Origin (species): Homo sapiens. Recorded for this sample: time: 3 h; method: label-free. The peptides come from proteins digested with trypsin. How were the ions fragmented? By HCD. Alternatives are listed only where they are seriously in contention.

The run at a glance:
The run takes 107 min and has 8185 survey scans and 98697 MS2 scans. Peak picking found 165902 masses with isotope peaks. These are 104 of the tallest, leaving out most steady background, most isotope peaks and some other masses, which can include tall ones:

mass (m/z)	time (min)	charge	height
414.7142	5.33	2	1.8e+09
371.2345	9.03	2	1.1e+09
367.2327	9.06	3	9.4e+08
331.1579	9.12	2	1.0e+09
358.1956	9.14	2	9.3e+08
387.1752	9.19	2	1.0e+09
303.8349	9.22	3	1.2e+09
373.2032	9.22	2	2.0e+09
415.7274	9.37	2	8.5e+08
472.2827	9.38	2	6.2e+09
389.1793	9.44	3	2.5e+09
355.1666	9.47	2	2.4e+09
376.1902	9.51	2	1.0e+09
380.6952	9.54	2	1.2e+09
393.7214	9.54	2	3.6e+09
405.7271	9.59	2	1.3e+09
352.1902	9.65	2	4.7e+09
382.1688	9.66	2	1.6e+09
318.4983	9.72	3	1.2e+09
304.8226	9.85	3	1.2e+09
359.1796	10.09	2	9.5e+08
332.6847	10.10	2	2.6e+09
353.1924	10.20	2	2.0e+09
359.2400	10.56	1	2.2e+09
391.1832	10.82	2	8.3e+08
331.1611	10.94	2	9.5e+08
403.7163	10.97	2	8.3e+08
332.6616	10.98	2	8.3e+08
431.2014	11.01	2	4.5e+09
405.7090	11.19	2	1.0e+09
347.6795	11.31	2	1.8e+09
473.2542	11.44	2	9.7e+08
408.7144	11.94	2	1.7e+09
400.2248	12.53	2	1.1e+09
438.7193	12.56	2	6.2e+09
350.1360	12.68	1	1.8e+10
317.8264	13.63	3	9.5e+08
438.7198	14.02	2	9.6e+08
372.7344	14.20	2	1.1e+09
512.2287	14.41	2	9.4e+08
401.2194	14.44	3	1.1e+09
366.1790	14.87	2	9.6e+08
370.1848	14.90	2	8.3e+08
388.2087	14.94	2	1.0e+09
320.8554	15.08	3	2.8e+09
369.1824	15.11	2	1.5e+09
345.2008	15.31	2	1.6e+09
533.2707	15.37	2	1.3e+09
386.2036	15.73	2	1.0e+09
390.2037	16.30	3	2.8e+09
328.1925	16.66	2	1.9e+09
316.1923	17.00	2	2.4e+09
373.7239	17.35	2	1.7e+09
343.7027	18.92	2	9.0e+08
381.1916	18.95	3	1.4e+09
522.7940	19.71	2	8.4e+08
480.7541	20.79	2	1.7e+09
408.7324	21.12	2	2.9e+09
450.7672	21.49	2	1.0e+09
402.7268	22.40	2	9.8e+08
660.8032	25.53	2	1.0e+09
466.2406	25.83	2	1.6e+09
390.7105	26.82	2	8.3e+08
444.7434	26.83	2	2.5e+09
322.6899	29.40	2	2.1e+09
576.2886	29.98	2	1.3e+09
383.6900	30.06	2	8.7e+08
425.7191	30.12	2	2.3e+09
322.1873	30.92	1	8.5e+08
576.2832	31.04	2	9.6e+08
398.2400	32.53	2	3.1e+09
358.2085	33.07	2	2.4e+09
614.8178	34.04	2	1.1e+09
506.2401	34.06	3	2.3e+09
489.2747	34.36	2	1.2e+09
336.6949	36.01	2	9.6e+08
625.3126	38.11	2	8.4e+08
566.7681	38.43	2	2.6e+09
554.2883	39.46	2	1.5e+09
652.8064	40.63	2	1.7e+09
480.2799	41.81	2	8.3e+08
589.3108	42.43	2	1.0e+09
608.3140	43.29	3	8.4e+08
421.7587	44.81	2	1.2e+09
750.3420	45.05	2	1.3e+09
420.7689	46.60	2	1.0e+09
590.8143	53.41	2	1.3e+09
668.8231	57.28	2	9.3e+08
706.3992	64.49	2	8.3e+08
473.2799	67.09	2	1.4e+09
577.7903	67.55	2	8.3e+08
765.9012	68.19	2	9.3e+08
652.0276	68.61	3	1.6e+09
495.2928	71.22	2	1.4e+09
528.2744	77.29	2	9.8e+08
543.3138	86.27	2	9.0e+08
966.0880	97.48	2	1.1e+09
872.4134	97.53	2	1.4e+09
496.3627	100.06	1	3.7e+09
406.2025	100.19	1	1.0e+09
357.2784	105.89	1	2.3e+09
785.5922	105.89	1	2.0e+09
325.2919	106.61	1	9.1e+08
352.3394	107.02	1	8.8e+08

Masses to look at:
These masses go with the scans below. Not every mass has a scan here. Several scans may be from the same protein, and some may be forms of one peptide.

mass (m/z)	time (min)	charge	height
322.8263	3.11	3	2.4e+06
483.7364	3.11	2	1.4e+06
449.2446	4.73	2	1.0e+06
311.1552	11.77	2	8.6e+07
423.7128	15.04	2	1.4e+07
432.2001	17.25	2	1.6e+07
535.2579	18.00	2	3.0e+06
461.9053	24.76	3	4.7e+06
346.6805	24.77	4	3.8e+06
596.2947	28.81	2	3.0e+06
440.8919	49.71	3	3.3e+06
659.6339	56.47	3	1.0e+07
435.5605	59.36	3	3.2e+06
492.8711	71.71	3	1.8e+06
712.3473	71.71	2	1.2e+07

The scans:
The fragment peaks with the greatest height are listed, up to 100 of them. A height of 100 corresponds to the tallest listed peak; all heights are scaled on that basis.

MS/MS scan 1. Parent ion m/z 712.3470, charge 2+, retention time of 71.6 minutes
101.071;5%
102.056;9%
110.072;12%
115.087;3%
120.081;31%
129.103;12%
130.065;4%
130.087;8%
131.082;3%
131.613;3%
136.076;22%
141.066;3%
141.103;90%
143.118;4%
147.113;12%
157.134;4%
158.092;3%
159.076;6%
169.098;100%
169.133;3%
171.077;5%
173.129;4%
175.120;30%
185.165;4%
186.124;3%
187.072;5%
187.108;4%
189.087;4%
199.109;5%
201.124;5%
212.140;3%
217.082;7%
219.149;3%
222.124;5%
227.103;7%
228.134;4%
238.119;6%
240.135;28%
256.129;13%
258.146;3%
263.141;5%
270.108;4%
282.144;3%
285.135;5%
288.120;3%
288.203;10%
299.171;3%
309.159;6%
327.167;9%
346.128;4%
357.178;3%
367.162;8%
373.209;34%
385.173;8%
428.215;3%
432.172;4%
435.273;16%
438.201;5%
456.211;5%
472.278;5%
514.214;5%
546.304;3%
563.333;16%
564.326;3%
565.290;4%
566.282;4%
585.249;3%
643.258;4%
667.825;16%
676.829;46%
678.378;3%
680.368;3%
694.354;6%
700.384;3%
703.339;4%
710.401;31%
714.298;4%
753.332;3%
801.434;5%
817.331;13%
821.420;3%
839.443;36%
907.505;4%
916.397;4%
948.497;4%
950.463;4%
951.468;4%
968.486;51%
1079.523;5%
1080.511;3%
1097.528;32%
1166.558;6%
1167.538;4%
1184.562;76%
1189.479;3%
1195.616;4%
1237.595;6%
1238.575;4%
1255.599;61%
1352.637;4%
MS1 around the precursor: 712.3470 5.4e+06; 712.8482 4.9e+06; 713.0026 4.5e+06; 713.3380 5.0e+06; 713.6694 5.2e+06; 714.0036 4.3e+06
Ions assigned: 101.071 [imm(Q)], 102.056 [imm(E)], 120.081 [imm(F)], 131.082 [int AS-CO], 141.066 [int AS-H2O], 141.103 [a2], 158.092 [y1-NH3], 159.076 [int AS], 169.098 [b2], 175.120 [y1], 189.087 [int SE-CO], 212.140 [a3], 217.082 [int SE], 222.124 [b3-H2O], 238.119 [int PAS-H2O], 240.135 [b3], 256.129 [int PAS], 270.108 [int ASE-H2O], 288.120 [int ASE], 288.203 [y2], 299.171 [a4], 309.159 [b4-H2O], 327.167 [b4], 346.128 [int SEE], 385.173 [int PASE], 428.215 [a5], 435.273 [y3], 438.201 [b5-H2O], 456.211 [b5], 514.214 [int PASEE], 546.304 [y4-NH3], 563.333 [y4], 585.249 [b6], 643.258 [int PASEEE], 667.825 [y11-H2O^2+], 676.829 [y11^2+], 703.339 [prec-H2O^2+], 710.401 [y5], 714.298 [b7], 839.443 [y6], 951.468 [y7-NH3], 968.486 [y7], 1079.523 [y8-H2O], 1080.511 [y8-NH3], 1097.528 [y8], 1166.558 [y9-H2O], 1167.538 [y9-NH3], 1184.562 [y9], 1237.595 [y10-H2O], 1238.575 [y10-NH3], 1255.599 [y10]
Top candidate: APASEEEFQFLR, probability 99%
Source protein: Protein PML (PML, P29590)

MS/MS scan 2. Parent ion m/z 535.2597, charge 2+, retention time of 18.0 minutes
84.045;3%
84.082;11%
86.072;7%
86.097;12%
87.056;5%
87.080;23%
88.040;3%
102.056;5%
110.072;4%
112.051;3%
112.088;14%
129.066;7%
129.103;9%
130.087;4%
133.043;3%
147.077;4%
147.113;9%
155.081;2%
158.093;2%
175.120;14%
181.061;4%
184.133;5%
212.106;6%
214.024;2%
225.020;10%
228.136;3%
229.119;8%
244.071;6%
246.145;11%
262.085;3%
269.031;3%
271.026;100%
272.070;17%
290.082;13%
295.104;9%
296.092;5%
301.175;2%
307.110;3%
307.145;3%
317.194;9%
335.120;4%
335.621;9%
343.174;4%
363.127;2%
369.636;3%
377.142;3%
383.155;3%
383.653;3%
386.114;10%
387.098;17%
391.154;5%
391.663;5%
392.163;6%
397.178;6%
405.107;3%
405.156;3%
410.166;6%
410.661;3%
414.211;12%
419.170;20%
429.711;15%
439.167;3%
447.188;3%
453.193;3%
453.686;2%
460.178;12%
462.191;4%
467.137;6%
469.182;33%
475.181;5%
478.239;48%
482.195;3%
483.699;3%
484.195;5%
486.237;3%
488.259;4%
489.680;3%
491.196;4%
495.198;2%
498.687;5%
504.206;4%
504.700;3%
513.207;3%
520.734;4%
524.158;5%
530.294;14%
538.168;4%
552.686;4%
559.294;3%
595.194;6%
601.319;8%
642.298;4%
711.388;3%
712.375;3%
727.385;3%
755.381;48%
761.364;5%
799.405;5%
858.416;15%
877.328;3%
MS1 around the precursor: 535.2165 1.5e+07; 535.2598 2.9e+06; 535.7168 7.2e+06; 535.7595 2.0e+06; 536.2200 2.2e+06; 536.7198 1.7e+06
Ions assigned: 84.082 [imm(K-NH3)], 87.056 [a2], 129.103 [y1-H2O], 130.087 [y1-NH3], 133.043 [imm(C(cam))], 147.113 [y1], 212.106 [b3], 429.711 [y9^2+], 469.182 [b5], 478.239 [y10^2+], 530.294 [y6], 761.364 [y8], 858.416 [y9]
Top candidate: GGPPC[Carbamidomethyl]APGGTAK, probability 99%
Source protein: Cell cycle control protein 50A (TMEM30A, Q9NV96)

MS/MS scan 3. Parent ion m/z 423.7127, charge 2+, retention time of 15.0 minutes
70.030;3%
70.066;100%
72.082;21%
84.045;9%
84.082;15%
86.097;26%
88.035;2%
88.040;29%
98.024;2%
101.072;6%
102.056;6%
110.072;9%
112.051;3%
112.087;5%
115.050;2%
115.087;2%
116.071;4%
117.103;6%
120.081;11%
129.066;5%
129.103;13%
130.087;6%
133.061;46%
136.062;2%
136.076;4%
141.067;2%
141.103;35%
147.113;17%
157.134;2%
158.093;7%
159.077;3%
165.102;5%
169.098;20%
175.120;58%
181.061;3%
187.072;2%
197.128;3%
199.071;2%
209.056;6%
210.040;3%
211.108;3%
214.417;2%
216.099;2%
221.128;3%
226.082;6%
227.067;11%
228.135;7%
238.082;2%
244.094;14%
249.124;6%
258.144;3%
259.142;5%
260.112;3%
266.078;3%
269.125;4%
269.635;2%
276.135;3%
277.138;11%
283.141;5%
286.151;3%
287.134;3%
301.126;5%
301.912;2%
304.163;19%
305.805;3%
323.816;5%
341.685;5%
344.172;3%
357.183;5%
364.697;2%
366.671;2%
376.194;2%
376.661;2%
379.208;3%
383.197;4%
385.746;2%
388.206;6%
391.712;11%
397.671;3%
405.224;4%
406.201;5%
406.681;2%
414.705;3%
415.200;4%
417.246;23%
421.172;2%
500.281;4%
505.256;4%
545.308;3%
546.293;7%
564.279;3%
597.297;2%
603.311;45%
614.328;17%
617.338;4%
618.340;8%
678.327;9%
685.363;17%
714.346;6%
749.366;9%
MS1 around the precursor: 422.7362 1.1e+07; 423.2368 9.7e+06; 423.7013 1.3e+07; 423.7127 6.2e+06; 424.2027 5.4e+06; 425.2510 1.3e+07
Ions assigned: 70.066 [imm(P)], 84.045 [imm(E-H2O)], 86.097 [imm(L/I)], 102.056 [imm(E)], 112.087 [imm(R-NH3)], 141.103 [a2], 158.093 [y1-NH3], 169.098 [b2], 175.120 [y1], 283.141 [b3], 286.151 [y2-H2O], 287.134 [y2-NH3], 304.163 [y2], 366.671 [y6-NH3^2+], 391.712 [prec-CH4SO^2+], 414.705 [prec-H2O^2+], 415.200 [prec-NH3^2+], 417.246 [y3], 500.281 [y4-CH4SO], 564.279 [y4], 614.328 [y5-CH4SO], 678.327 [y5], 685.363 [y6-CH4SO], 749.366 [y6]
Top candidate: PANM[Oxidation]LER, probability 99%
Source protein: N-alpha-acetyltransferase 15, NatA auxiliary subunit (NAA15, Q9BXJ9)

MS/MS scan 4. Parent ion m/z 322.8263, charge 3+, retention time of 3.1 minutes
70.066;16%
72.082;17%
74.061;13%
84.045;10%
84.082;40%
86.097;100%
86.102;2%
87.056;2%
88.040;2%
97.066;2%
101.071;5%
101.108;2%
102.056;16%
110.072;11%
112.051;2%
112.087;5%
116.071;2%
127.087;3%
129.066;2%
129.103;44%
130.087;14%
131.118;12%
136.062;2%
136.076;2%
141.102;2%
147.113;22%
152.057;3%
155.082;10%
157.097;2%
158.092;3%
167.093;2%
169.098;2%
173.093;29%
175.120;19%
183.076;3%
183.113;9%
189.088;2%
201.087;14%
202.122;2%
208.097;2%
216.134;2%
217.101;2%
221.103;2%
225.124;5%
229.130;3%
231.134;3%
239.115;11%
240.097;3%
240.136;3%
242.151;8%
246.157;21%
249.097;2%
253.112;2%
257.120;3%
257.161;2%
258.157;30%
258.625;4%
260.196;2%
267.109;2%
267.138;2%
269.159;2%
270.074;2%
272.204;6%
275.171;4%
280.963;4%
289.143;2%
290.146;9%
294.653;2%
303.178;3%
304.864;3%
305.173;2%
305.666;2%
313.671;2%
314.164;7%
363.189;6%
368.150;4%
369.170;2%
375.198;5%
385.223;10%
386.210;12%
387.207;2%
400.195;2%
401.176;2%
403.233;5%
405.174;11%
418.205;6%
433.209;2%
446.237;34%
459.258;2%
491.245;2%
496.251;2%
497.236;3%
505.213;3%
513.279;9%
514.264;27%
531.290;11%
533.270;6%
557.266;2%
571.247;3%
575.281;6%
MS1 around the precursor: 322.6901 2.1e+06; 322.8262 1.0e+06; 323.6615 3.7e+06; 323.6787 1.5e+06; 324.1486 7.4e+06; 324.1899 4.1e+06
Ions assigned: 72.082 [imm(V)], 74.061 [y1^2+], 84.045 [imm(E-H2O)], 84.082 [imm(K-NH3)], 101.108 [imm(K)], 102.056 [imm(E)], 110.072 [imm(H)], 129.103 [y1-H2O], 130.087 [y1-NH3], 147.113 [y1], 173.093 [y3-H2O^2+], 221.103 [b2-H2O], 239.115 [b2], 253.112 [b4^2+], 289.143 [y7^3+], 363.189 [y3], 368.150 [b3], 433.209 [y7^2+], 505.213 [b4]
Top candidate: THEHVSEK, probability 98%
Source protein: Isoform 5 of Calpastatin (CAST, P20810-5)

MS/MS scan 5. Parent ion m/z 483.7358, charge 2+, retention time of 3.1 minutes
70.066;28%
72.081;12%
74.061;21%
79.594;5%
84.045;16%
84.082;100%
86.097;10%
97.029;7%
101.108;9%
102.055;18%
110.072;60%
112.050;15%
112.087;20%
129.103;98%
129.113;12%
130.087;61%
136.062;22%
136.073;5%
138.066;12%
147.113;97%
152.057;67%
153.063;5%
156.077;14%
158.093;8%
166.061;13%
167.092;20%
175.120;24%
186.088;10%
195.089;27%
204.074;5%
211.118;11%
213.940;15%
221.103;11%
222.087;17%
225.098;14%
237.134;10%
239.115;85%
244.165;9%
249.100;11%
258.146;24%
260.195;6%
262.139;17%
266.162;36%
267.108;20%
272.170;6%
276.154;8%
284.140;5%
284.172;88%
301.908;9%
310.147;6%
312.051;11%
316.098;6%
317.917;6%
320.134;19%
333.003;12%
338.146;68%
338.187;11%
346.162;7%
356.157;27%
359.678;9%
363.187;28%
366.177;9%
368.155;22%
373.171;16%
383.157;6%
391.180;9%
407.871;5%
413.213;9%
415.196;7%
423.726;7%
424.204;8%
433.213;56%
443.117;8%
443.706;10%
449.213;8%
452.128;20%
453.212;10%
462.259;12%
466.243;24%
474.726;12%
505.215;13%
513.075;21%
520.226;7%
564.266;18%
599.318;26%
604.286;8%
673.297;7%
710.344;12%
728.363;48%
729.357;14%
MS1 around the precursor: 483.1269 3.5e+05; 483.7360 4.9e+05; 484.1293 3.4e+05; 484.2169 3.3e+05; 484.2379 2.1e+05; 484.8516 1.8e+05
The same neutral mass as scan 4, at another charge and at about the same time. Recurring here: scan 4's b2, b3, b4, y1, y3 and y7^2+.
Ions assigned: 72.081 [imm(V)], 74.061 [a1], 84.045 [imm(E-H2O)], 84.082 [imm(K-NH3)], 101.108 [imm(K)], 102.055 [imm(E)], 110.072 [imm(H)], 129.103 [y1-H2O], 130.087 [y1-NH3], 147.113 [y1], 211.118 [a2], 221.103 [b2-H2O], 239.115 [b2], 258.146 [y2-H2O], 276.154 [y2], 346.162 [b6^2+], 363.187 [y3], 366.177 [int EHV], 368.155 [b3], 424.204 [y7-H2O^2+], 433.213 [y7^2+], 453.212 [int EHVS], 462.259 [y4], 474.726 [prec-H2O^2+], 505.215 [b4], 599.318 [y5], 604.286 [b5], 673.297 [b6-H2O], 710.344 [y6-H2O], 728.363 [y6]
Top candidate: THEHVSEK, probability 99%
Source protein: Isoform 5 of Calpastatin (CAST, P20810-5)

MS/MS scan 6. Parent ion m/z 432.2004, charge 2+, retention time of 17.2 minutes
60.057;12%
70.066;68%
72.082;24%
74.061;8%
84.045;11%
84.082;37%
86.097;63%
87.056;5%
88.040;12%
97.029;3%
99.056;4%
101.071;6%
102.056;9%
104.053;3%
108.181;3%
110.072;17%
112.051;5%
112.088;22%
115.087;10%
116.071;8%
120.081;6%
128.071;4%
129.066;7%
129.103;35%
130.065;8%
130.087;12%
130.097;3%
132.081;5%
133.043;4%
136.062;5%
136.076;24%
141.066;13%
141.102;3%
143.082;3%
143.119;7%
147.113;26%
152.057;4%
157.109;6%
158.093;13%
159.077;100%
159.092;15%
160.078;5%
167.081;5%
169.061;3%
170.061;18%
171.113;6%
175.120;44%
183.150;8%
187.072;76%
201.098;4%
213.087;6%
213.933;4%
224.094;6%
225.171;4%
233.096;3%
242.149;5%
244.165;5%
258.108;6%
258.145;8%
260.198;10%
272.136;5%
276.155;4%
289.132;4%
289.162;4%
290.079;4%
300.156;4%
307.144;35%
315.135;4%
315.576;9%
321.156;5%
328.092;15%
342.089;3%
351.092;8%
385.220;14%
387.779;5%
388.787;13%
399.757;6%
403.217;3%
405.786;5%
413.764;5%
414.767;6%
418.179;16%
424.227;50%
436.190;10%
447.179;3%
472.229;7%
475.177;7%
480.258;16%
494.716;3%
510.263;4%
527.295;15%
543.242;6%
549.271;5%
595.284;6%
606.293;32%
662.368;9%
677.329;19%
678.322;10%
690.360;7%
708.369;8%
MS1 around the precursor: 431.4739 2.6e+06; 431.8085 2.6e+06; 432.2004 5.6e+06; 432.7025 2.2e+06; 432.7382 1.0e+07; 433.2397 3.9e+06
Ions assigned: 84.045 [imm(E-H2O)], 84.082 [imm(K-NH3)], 86.097 [imm(L/I)], 88.040 [a1], 102.056 [imm(E)], 129.103 [y1-H2O], 130.087 [y1-NH3], 133.043 [imm(C(cam))], 147.113 [y1], 159.077 [a2], 169.061 [b2-H2O], 187.072 [b2], 242.149 [int AGL], 258.108 [b3], 289.132 [y2-H2O], 300.156 [int GLE], 307.144 [y2], 418.179 [y3-H2O], 436.190 [y3], 549.271 [y4], 606.293 [y5], 677.329 [y6]
Top candidate: DAAGLEC[Carbamidomethyl]K, probability 99%
Source protein: Serrate RNA effector molecule homolog (SRRT, Q9BXP5)

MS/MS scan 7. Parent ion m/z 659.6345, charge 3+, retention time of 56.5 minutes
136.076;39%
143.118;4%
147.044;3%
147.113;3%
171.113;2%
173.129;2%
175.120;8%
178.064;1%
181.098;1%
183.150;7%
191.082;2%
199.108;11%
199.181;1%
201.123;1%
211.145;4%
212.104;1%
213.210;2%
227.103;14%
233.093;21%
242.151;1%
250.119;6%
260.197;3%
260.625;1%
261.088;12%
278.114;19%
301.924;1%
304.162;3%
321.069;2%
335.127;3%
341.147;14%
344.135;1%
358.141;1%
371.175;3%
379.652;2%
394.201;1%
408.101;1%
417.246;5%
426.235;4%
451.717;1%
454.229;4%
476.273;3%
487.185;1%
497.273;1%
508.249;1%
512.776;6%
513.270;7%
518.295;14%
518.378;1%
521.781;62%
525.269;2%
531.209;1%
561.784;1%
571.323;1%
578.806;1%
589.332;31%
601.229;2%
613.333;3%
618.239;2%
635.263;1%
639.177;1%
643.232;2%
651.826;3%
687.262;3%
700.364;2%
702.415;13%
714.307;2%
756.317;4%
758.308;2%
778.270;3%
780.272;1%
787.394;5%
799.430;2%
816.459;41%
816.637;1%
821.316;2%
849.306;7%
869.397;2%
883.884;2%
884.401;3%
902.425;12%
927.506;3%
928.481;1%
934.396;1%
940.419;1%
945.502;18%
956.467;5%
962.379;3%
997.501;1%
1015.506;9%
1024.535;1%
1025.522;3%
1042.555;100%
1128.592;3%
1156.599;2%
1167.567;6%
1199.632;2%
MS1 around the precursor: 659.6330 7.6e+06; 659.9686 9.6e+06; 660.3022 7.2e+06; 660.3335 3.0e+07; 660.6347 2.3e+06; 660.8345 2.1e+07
Ions assigned: 147.113 [y1], 183.150 [a2], 211.145 [b2], 260.197 [y2], 371.175 [b3], 394.201 [y7^2+], 451.717 [y8^2+], 476.273 [y4], 531.209 [b4], 613.333 [y5], 618.239 [b5], 700.364 [y6], 778.270 [b6], 787.394 [y7], 821.316 [a7], 849.306 [b7], 883.884 [y15^2+], 902.425 [y8], 940.419 [y16^2+], 997.501 [y9-H2O], 1015.506 [y9], 1128.592 [y10], 1199.632 [y11]
Top candidate: PLC[Carbamidomethyl]C[Carbamidomethyl]SC[Carbamidomethyl]ALLDSSHSELK, probability 90%
Source protein: Protein PML (PML, P29590)

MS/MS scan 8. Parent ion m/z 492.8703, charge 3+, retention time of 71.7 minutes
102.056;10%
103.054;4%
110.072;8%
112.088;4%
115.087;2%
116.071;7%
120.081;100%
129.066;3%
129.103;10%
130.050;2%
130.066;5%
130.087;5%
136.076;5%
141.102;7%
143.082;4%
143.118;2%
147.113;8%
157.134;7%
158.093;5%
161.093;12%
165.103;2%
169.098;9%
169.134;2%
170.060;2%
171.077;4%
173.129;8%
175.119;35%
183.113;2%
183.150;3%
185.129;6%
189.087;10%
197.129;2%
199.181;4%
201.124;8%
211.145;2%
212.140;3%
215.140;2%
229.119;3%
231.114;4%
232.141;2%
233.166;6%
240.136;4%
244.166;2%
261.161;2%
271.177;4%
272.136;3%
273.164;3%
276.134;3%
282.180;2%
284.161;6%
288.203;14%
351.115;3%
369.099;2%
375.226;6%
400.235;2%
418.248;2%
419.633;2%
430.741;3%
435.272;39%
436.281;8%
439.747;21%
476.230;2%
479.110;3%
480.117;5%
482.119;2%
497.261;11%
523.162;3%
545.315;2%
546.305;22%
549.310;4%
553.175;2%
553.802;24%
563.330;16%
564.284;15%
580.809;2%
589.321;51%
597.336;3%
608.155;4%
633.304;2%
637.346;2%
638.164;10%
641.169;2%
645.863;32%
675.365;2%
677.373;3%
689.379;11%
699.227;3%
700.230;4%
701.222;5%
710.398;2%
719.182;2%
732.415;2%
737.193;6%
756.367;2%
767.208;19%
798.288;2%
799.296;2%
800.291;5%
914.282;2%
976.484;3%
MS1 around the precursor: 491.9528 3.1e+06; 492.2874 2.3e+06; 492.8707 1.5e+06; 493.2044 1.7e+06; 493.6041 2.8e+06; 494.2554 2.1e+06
Compared with scan 1, this peptide measures about 52.91 Da heavier. The peaks in common include that scan's b2, b3, y1, y2, y3, y4 and y5. Shifted by that mass: that scan's b6 to 638.164, b7 to 767.208.
Ions assigned: 102.056 [imm(E)], 112.088 [imm(R-NH3)], 120.081 [imm(F)], 141.102 [a2], 158.093 [y1-NH3], 169.098 [b2], 175.119 [y1], 212.140 [a3], 240.136 [b3], 271.177 [y2-NH3], 288.203 [y2], 418.248 [y3-NH3], 435.272 [y3], 476.230 [y7-NH3^2+], 546.305 [y4-NH3], 563.330 [y4], 638.164 [b6], 710.398 [y5], 767.208 [b7], 914.282 [b8]
Top candidate: APASEEEFQFLR and an iron(III) ion in place of three protons (+52.911 Da), position not fixed by the fragments, probability 90%
Source protein: Protein PML (PML, P29590)

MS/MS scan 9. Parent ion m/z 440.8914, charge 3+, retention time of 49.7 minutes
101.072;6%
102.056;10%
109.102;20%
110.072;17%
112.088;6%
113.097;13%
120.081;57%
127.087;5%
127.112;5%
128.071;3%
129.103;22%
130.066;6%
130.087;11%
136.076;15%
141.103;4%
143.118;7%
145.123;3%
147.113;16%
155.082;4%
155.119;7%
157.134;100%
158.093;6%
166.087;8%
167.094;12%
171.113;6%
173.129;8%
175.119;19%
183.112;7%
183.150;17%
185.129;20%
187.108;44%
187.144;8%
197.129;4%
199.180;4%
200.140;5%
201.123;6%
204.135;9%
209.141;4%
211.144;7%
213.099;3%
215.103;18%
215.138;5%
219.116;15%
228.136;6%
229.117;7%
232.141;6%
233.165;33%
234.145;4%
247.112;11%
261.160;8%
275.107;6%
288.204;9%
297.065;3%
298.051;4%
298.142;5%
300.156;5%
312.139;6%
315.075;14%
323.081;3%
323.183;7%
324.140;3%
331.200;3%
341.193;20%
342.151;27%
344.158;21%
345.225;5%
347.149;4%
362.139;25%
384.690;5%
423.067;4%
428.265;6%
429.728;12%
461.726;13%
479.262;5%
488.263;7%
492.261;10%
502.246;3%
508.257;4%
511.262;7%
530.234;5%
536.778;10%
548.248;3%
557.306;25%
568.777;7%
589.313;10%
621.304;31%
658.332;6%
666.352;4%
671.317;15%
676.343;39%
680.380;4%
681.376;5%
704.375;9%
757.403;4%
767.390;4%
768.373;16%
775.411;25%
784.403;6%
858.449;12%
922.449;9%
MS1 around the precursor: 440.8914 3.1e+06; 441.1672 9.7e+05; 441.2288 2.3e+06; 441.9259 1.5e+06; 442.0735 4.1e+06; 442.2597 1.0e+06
Ions assigned: 110.072 [imm(H)], 120.081 [imm(F)], 129.103 [y1-H2O], 130.087 [y1-NH3], 147.113 [y1], 157.134 [a2], 185.129 [b2], 300.156 [b3], 323.183 [y2-H2O], 341.193 [y2], 362.139 [int DVM[Oxidation]], 429.728 [y7-CH4SO^2+], 461.726 [y7^2+], 479.262 [y8-CH4SO^2+], 488.263 [y3], 511.262 [y8^2+], 530.234 [int STFH[Carbamidomethyl]], 536.778 [y9-CH4SO^2+], 568.777 [y9^2+], 589.313 [y4], 658.332 [y5-H2O], 676.343 [y5], 757.403 [y6-H2O], 775.411 [y6], 858.449 [y7-CH4SO], 922.449 [y7]
Top candidate: ALDVM[Oxidation]VSTFH[Carbamidomethyl]K, probability 75%
Source protein: Protein S100-A4 (S100A4, P26447), if the peptide is right

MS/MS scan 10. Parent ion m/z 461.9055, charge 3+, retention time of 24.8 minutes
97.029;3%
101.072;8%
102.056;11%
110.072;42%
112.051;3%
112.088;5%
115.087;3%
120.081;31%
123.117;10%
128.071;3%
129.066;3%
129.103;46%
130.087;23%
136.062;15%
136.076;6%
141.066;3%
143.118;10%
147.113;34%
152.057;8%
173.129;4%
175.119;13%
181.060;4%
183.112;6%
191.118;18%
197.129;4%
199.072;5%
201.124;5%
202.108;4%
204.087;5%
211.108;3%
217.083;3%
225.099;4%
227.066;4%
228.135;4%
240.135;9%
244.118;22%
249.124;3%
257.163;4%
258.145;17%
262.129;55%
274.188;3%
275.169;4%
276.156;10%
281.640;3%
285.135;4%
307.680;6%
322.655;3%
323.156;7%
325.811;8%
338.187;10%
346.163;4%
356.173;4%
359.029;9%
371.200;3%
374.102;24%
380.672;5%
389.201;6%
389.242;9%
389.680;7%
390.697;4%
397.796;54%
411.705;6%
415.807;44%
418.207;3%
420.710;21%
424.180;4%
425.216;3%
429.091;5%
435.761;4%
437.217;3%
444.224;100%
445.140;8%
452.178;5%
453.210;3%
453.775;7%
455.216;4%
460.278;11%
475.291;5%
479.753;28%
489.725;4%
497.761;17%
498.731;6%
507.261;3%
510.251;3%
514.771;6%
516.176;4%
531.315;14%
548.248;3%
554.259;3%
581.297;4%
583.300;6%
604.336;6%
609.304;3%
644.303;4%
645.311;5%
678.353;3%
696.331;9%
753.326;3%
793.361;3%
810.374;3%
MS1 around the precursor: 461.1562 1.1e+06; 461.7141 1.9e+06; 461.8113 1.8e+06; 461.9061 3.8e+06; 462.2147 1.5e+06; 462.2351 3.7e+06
Ions assigned: 101.072 [imm(Q)], 102.056 [imm(E)], 110.072 [imm(H)], 120.081 [imm(F)], 129.103 [y1-H2O], 130.087 [y1-NH3], 147.113 [y1], 191.118 [a2], 257.163 [y2-H2O], 258.145 [y2-NH3], 275.169 [y2], 356.173 [b3], 371.200 [y6^2+], 390.697 [b7^2+], 425.216 [int HSSL], 455.216 [b8^2+], 475.291 [y4], 489.725 [b9-H2O^2+], 498.731 [b9^2+], 514.771 [y9^2+], 583.300 [y10^2+], 604.336 [y5]
Top candidate: AFHSSLHESIQK, probability 99%
Source protein: Plasma membrane calcium-transporting ATPase 4 (ATP2B4, P23634)

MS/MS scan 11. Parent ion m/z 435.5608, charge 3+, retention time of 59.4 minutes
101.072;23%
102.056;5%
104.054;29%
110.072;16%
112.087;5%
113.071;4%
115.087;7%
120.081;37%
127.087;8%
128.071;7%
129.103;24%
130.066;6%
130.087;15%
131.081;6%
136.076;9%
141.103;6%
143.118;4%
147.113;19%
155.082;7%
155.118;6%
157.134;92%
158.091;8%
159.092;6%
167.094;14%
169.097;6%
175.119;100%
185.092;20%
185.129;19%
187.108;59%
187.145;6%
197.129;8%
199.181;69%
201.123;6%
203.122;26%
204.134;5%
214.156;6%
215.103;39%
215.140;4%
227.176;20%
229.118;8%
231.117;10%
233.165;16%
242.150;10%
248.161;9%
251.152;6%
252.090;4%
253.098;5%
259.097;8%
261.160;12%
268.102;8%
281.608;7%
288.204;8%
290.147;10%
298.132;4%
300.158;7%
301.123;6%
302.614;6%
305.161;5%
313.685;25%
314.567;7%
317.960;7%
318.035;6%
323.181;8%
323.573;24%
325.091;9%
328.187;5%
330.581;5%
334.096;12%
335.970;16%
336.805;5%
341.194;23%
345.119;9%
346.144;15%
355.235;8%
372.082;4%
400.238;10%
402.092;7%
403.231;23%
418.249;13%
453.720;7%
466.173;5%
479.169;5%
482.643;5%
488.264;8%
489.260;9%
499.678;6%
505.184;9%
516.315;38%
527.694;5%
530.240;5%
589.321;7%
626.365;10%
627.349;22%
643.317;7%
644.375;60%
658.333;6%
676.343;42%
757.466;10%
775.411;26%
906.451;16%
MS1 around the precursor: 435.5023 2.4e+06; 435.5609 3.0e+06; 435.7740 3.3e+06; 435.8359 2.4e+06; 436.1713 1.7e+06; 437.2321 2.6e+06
Ions assigned: 104.054 [imm(M)], 110.072 [imm(H)], 120.081 [imm(F)], 129.103 [y1-H2O], 130.087 [y1-NH3], 147.113 [y1], 157.134 [a2], 185.129 [b2], 300.158 [b3], 323.181 [y2-H2O], 328.187 [int LDV], 341.194 [y2], 346.144 [int DVM], 488.264 [y3], 530.240 [int STFH[Carbamidomethyl]], 658.333 [y5-H2O], 676.343 [y5], 775.411 [y6], 906.451 [y7]
Top candidate: ALDVMVSTFH[Carbamidomethyl]K, probability 75%
Source protein: Protein S100-A4 (S100A4, P26447), if the peptide is right

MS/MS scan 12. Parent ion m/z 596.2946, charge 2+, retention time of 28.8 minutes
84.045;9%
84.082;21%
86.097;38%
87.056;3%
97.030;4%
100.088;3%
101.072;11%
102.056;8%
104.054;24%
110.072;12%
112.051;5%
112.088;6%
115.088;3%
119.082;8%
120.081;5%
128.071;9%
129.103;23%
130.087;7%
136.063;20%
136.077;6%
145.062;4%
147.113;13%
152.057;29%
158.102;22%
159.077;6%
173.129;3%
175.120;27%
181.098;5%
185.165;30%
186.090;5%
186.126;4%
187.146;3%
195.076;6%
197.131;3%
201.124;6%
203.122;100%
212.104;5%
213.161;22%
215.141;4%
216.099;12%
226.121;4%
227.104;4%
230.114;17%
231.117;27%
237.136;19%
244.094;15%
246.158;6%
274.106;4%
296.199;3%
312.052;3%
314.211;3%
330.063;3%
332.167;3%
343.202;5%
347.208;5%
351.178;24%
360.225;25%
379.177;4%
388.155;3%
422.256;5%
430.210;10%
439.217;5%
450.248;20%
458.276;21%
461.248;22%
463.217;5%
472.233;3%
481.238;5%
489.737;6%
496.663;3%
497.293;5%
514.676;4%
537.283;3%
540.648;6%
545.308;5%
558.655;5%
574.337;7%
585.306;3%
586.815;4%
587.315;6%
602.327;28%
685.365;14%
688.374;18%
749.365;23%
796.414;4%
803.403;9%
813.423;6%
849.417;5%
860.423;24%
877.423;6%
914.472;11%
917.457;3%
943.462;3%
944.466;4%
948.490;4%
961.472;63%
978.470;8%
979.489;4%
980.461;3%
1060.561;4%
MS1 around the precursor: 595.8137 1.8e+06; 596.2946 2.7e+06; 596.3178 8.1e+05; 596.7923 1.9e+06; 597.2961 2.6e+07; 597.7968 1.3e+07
Ions assigned: 86.097 [imm(L/I)], 87.056 [imm(N)], 104.054 [imm(M)], 112.088 [imm(R-NH3)], 175.120 [y1], 203.122 [a2], 231.117 [b2], 246.158 [y2], 274.106 [int TGD], 332.167 [b3], 347.208 [y3], 461.248 [y4], 472.233 [y9-H2O^2+], 481.238 [y9^2+], 574.337 [y5], 688.374 [y6], 803.403 [y7], 860.423 [y8], 943.462 [y9-H2O], 961.472 [y9]
Top candidate: MVTGDNINTAR, probability 99%
Source protein: Plasma membrane calcium-transporting ATPase 4 (ATP2B4, P23634) (or a close relative)

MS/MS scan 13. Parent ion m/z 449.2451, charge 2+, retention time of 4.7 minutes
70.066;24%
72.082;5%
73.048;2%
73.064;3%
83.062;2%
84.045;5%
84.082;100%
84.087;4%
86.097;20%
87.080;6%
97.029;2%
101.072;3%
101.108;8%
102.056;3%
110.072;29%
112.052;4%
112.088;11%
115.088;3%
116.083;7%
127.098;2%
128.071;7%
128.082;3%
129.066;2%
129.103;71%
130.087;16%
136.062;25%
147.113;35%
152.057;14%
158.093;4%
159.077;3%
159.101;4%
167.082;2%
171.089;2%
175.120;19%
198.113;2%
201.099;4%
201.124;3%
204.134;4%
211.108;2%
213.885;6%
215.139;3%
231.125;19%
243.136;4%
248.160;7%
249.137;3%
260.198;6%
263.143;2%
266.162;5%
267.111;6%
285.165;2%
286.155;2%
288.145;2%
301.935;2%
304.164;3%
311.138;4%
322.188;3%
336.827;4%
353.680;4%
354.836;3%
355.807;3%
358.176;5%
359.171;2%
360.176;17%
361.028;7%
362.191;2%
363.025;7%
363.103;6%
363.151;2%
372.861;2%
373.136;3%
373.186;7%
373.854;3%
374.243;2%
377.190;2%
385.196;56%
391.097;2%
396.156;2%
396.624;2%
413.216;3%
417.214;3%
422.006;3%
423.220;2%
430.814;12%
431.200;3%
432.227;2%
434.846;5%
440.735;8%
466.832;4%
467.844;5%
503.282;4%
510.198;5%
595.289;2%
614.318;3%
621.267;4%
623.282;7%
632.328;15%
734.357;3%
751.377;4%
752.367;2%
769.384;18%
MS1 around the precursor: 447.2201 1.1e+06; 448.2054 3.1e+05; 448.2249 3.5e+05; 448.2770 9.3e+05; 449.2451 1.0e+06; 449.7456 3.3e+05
Ions assigned: 84.045 [imm(E-H2O)], 84.082 [imm(K-NH3)], 86.097 [imm(L/I)], 101.108 [a1], 102.056 [imm(E)], 110.072 [imm(H)], 129.103 [y1-H2O], 130.087 [y1-NH3], 147.113 [y1], 249.137 [b2-NH3], 260.198 [y2], 266.162 [b2], 311.138 [b5-NH3^2+], 373.136 [int EEN], 374.243 [y3], 377.190 [b3-H2O], 385.196 [y6^2+], 396.156 [int HEE], 440.735 [prec-NH3^2+], 503.282 [y4], 510.198 [int HEEN], 614.318 [y5-H2O], 621.267 [b5-NH3], 632.328 [y5], 734.357 [b6-NH3], 751.377 [b6], 752.367 [y6-NH3], 769.384 [y6]
Top candidate: KHEENLK, probability 99%
Source protein: Large ribosomal subunit protein uL29 (RPL35, P42766)

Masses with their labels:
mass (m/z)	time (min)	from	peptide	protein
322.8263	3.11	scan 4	THEHVSEK	CAST
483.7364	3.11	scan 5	THEHVSEK	CAST
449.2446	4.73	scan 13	KHEENLK	RPL35
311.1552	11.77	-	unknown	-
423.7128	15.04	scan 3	PANM[Oxidation]LER	NAA15
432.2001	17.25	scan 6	DAAGLEC[Carbamidomethyl]K	SRRT
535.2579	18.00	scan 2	GGPPC[Carbamidomethyl]APGGTAK	TMEM30A
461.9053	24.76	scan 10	AFHSSLHESIQK	ATP2B4
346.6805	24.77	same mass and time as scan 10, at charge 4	AFHSSLHESIQK	ATP2B4
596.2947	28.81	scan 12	MVTGDNINTAR	ATP2B4 (or a close relative)
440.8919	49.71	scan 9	ALDVM[Oxidation]VSTFH[Carbamidomethyl]K (uncertain)	S100A4, if the peptide is right
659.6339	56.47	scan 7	PLC[Carbamidomethyl]C[Carbamidomethyl]SC[Carbamidomethyl]ALLDSSHSELK	PML
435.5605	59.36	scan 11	ALDVMVSTFH[Carbamidomethyl]K (uncertain)	S100A4, if the peptide is right
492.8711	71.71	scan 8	APASEEEFQFLR and an iron(III) ion in place of three protons (+52.911 Da), position not fixed by the fragments	PML
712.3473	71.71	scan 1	APASEEEFQFLR	PML

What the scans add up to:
- Scans 1, 7 and 8: 2 peptides of Protein PML (PML, P29590). These scans cover residues 45-56 and 210-226 of its 882 residues.
- Scans 10 and 12: 2 peptides of Plasma membrane calcium-transporting ATPase 4 (ATP2B4, P23634). These scans cover residues 694-704 and 1145-1156 of its 1241 residues. 1 of the peptides could also come from a close relative.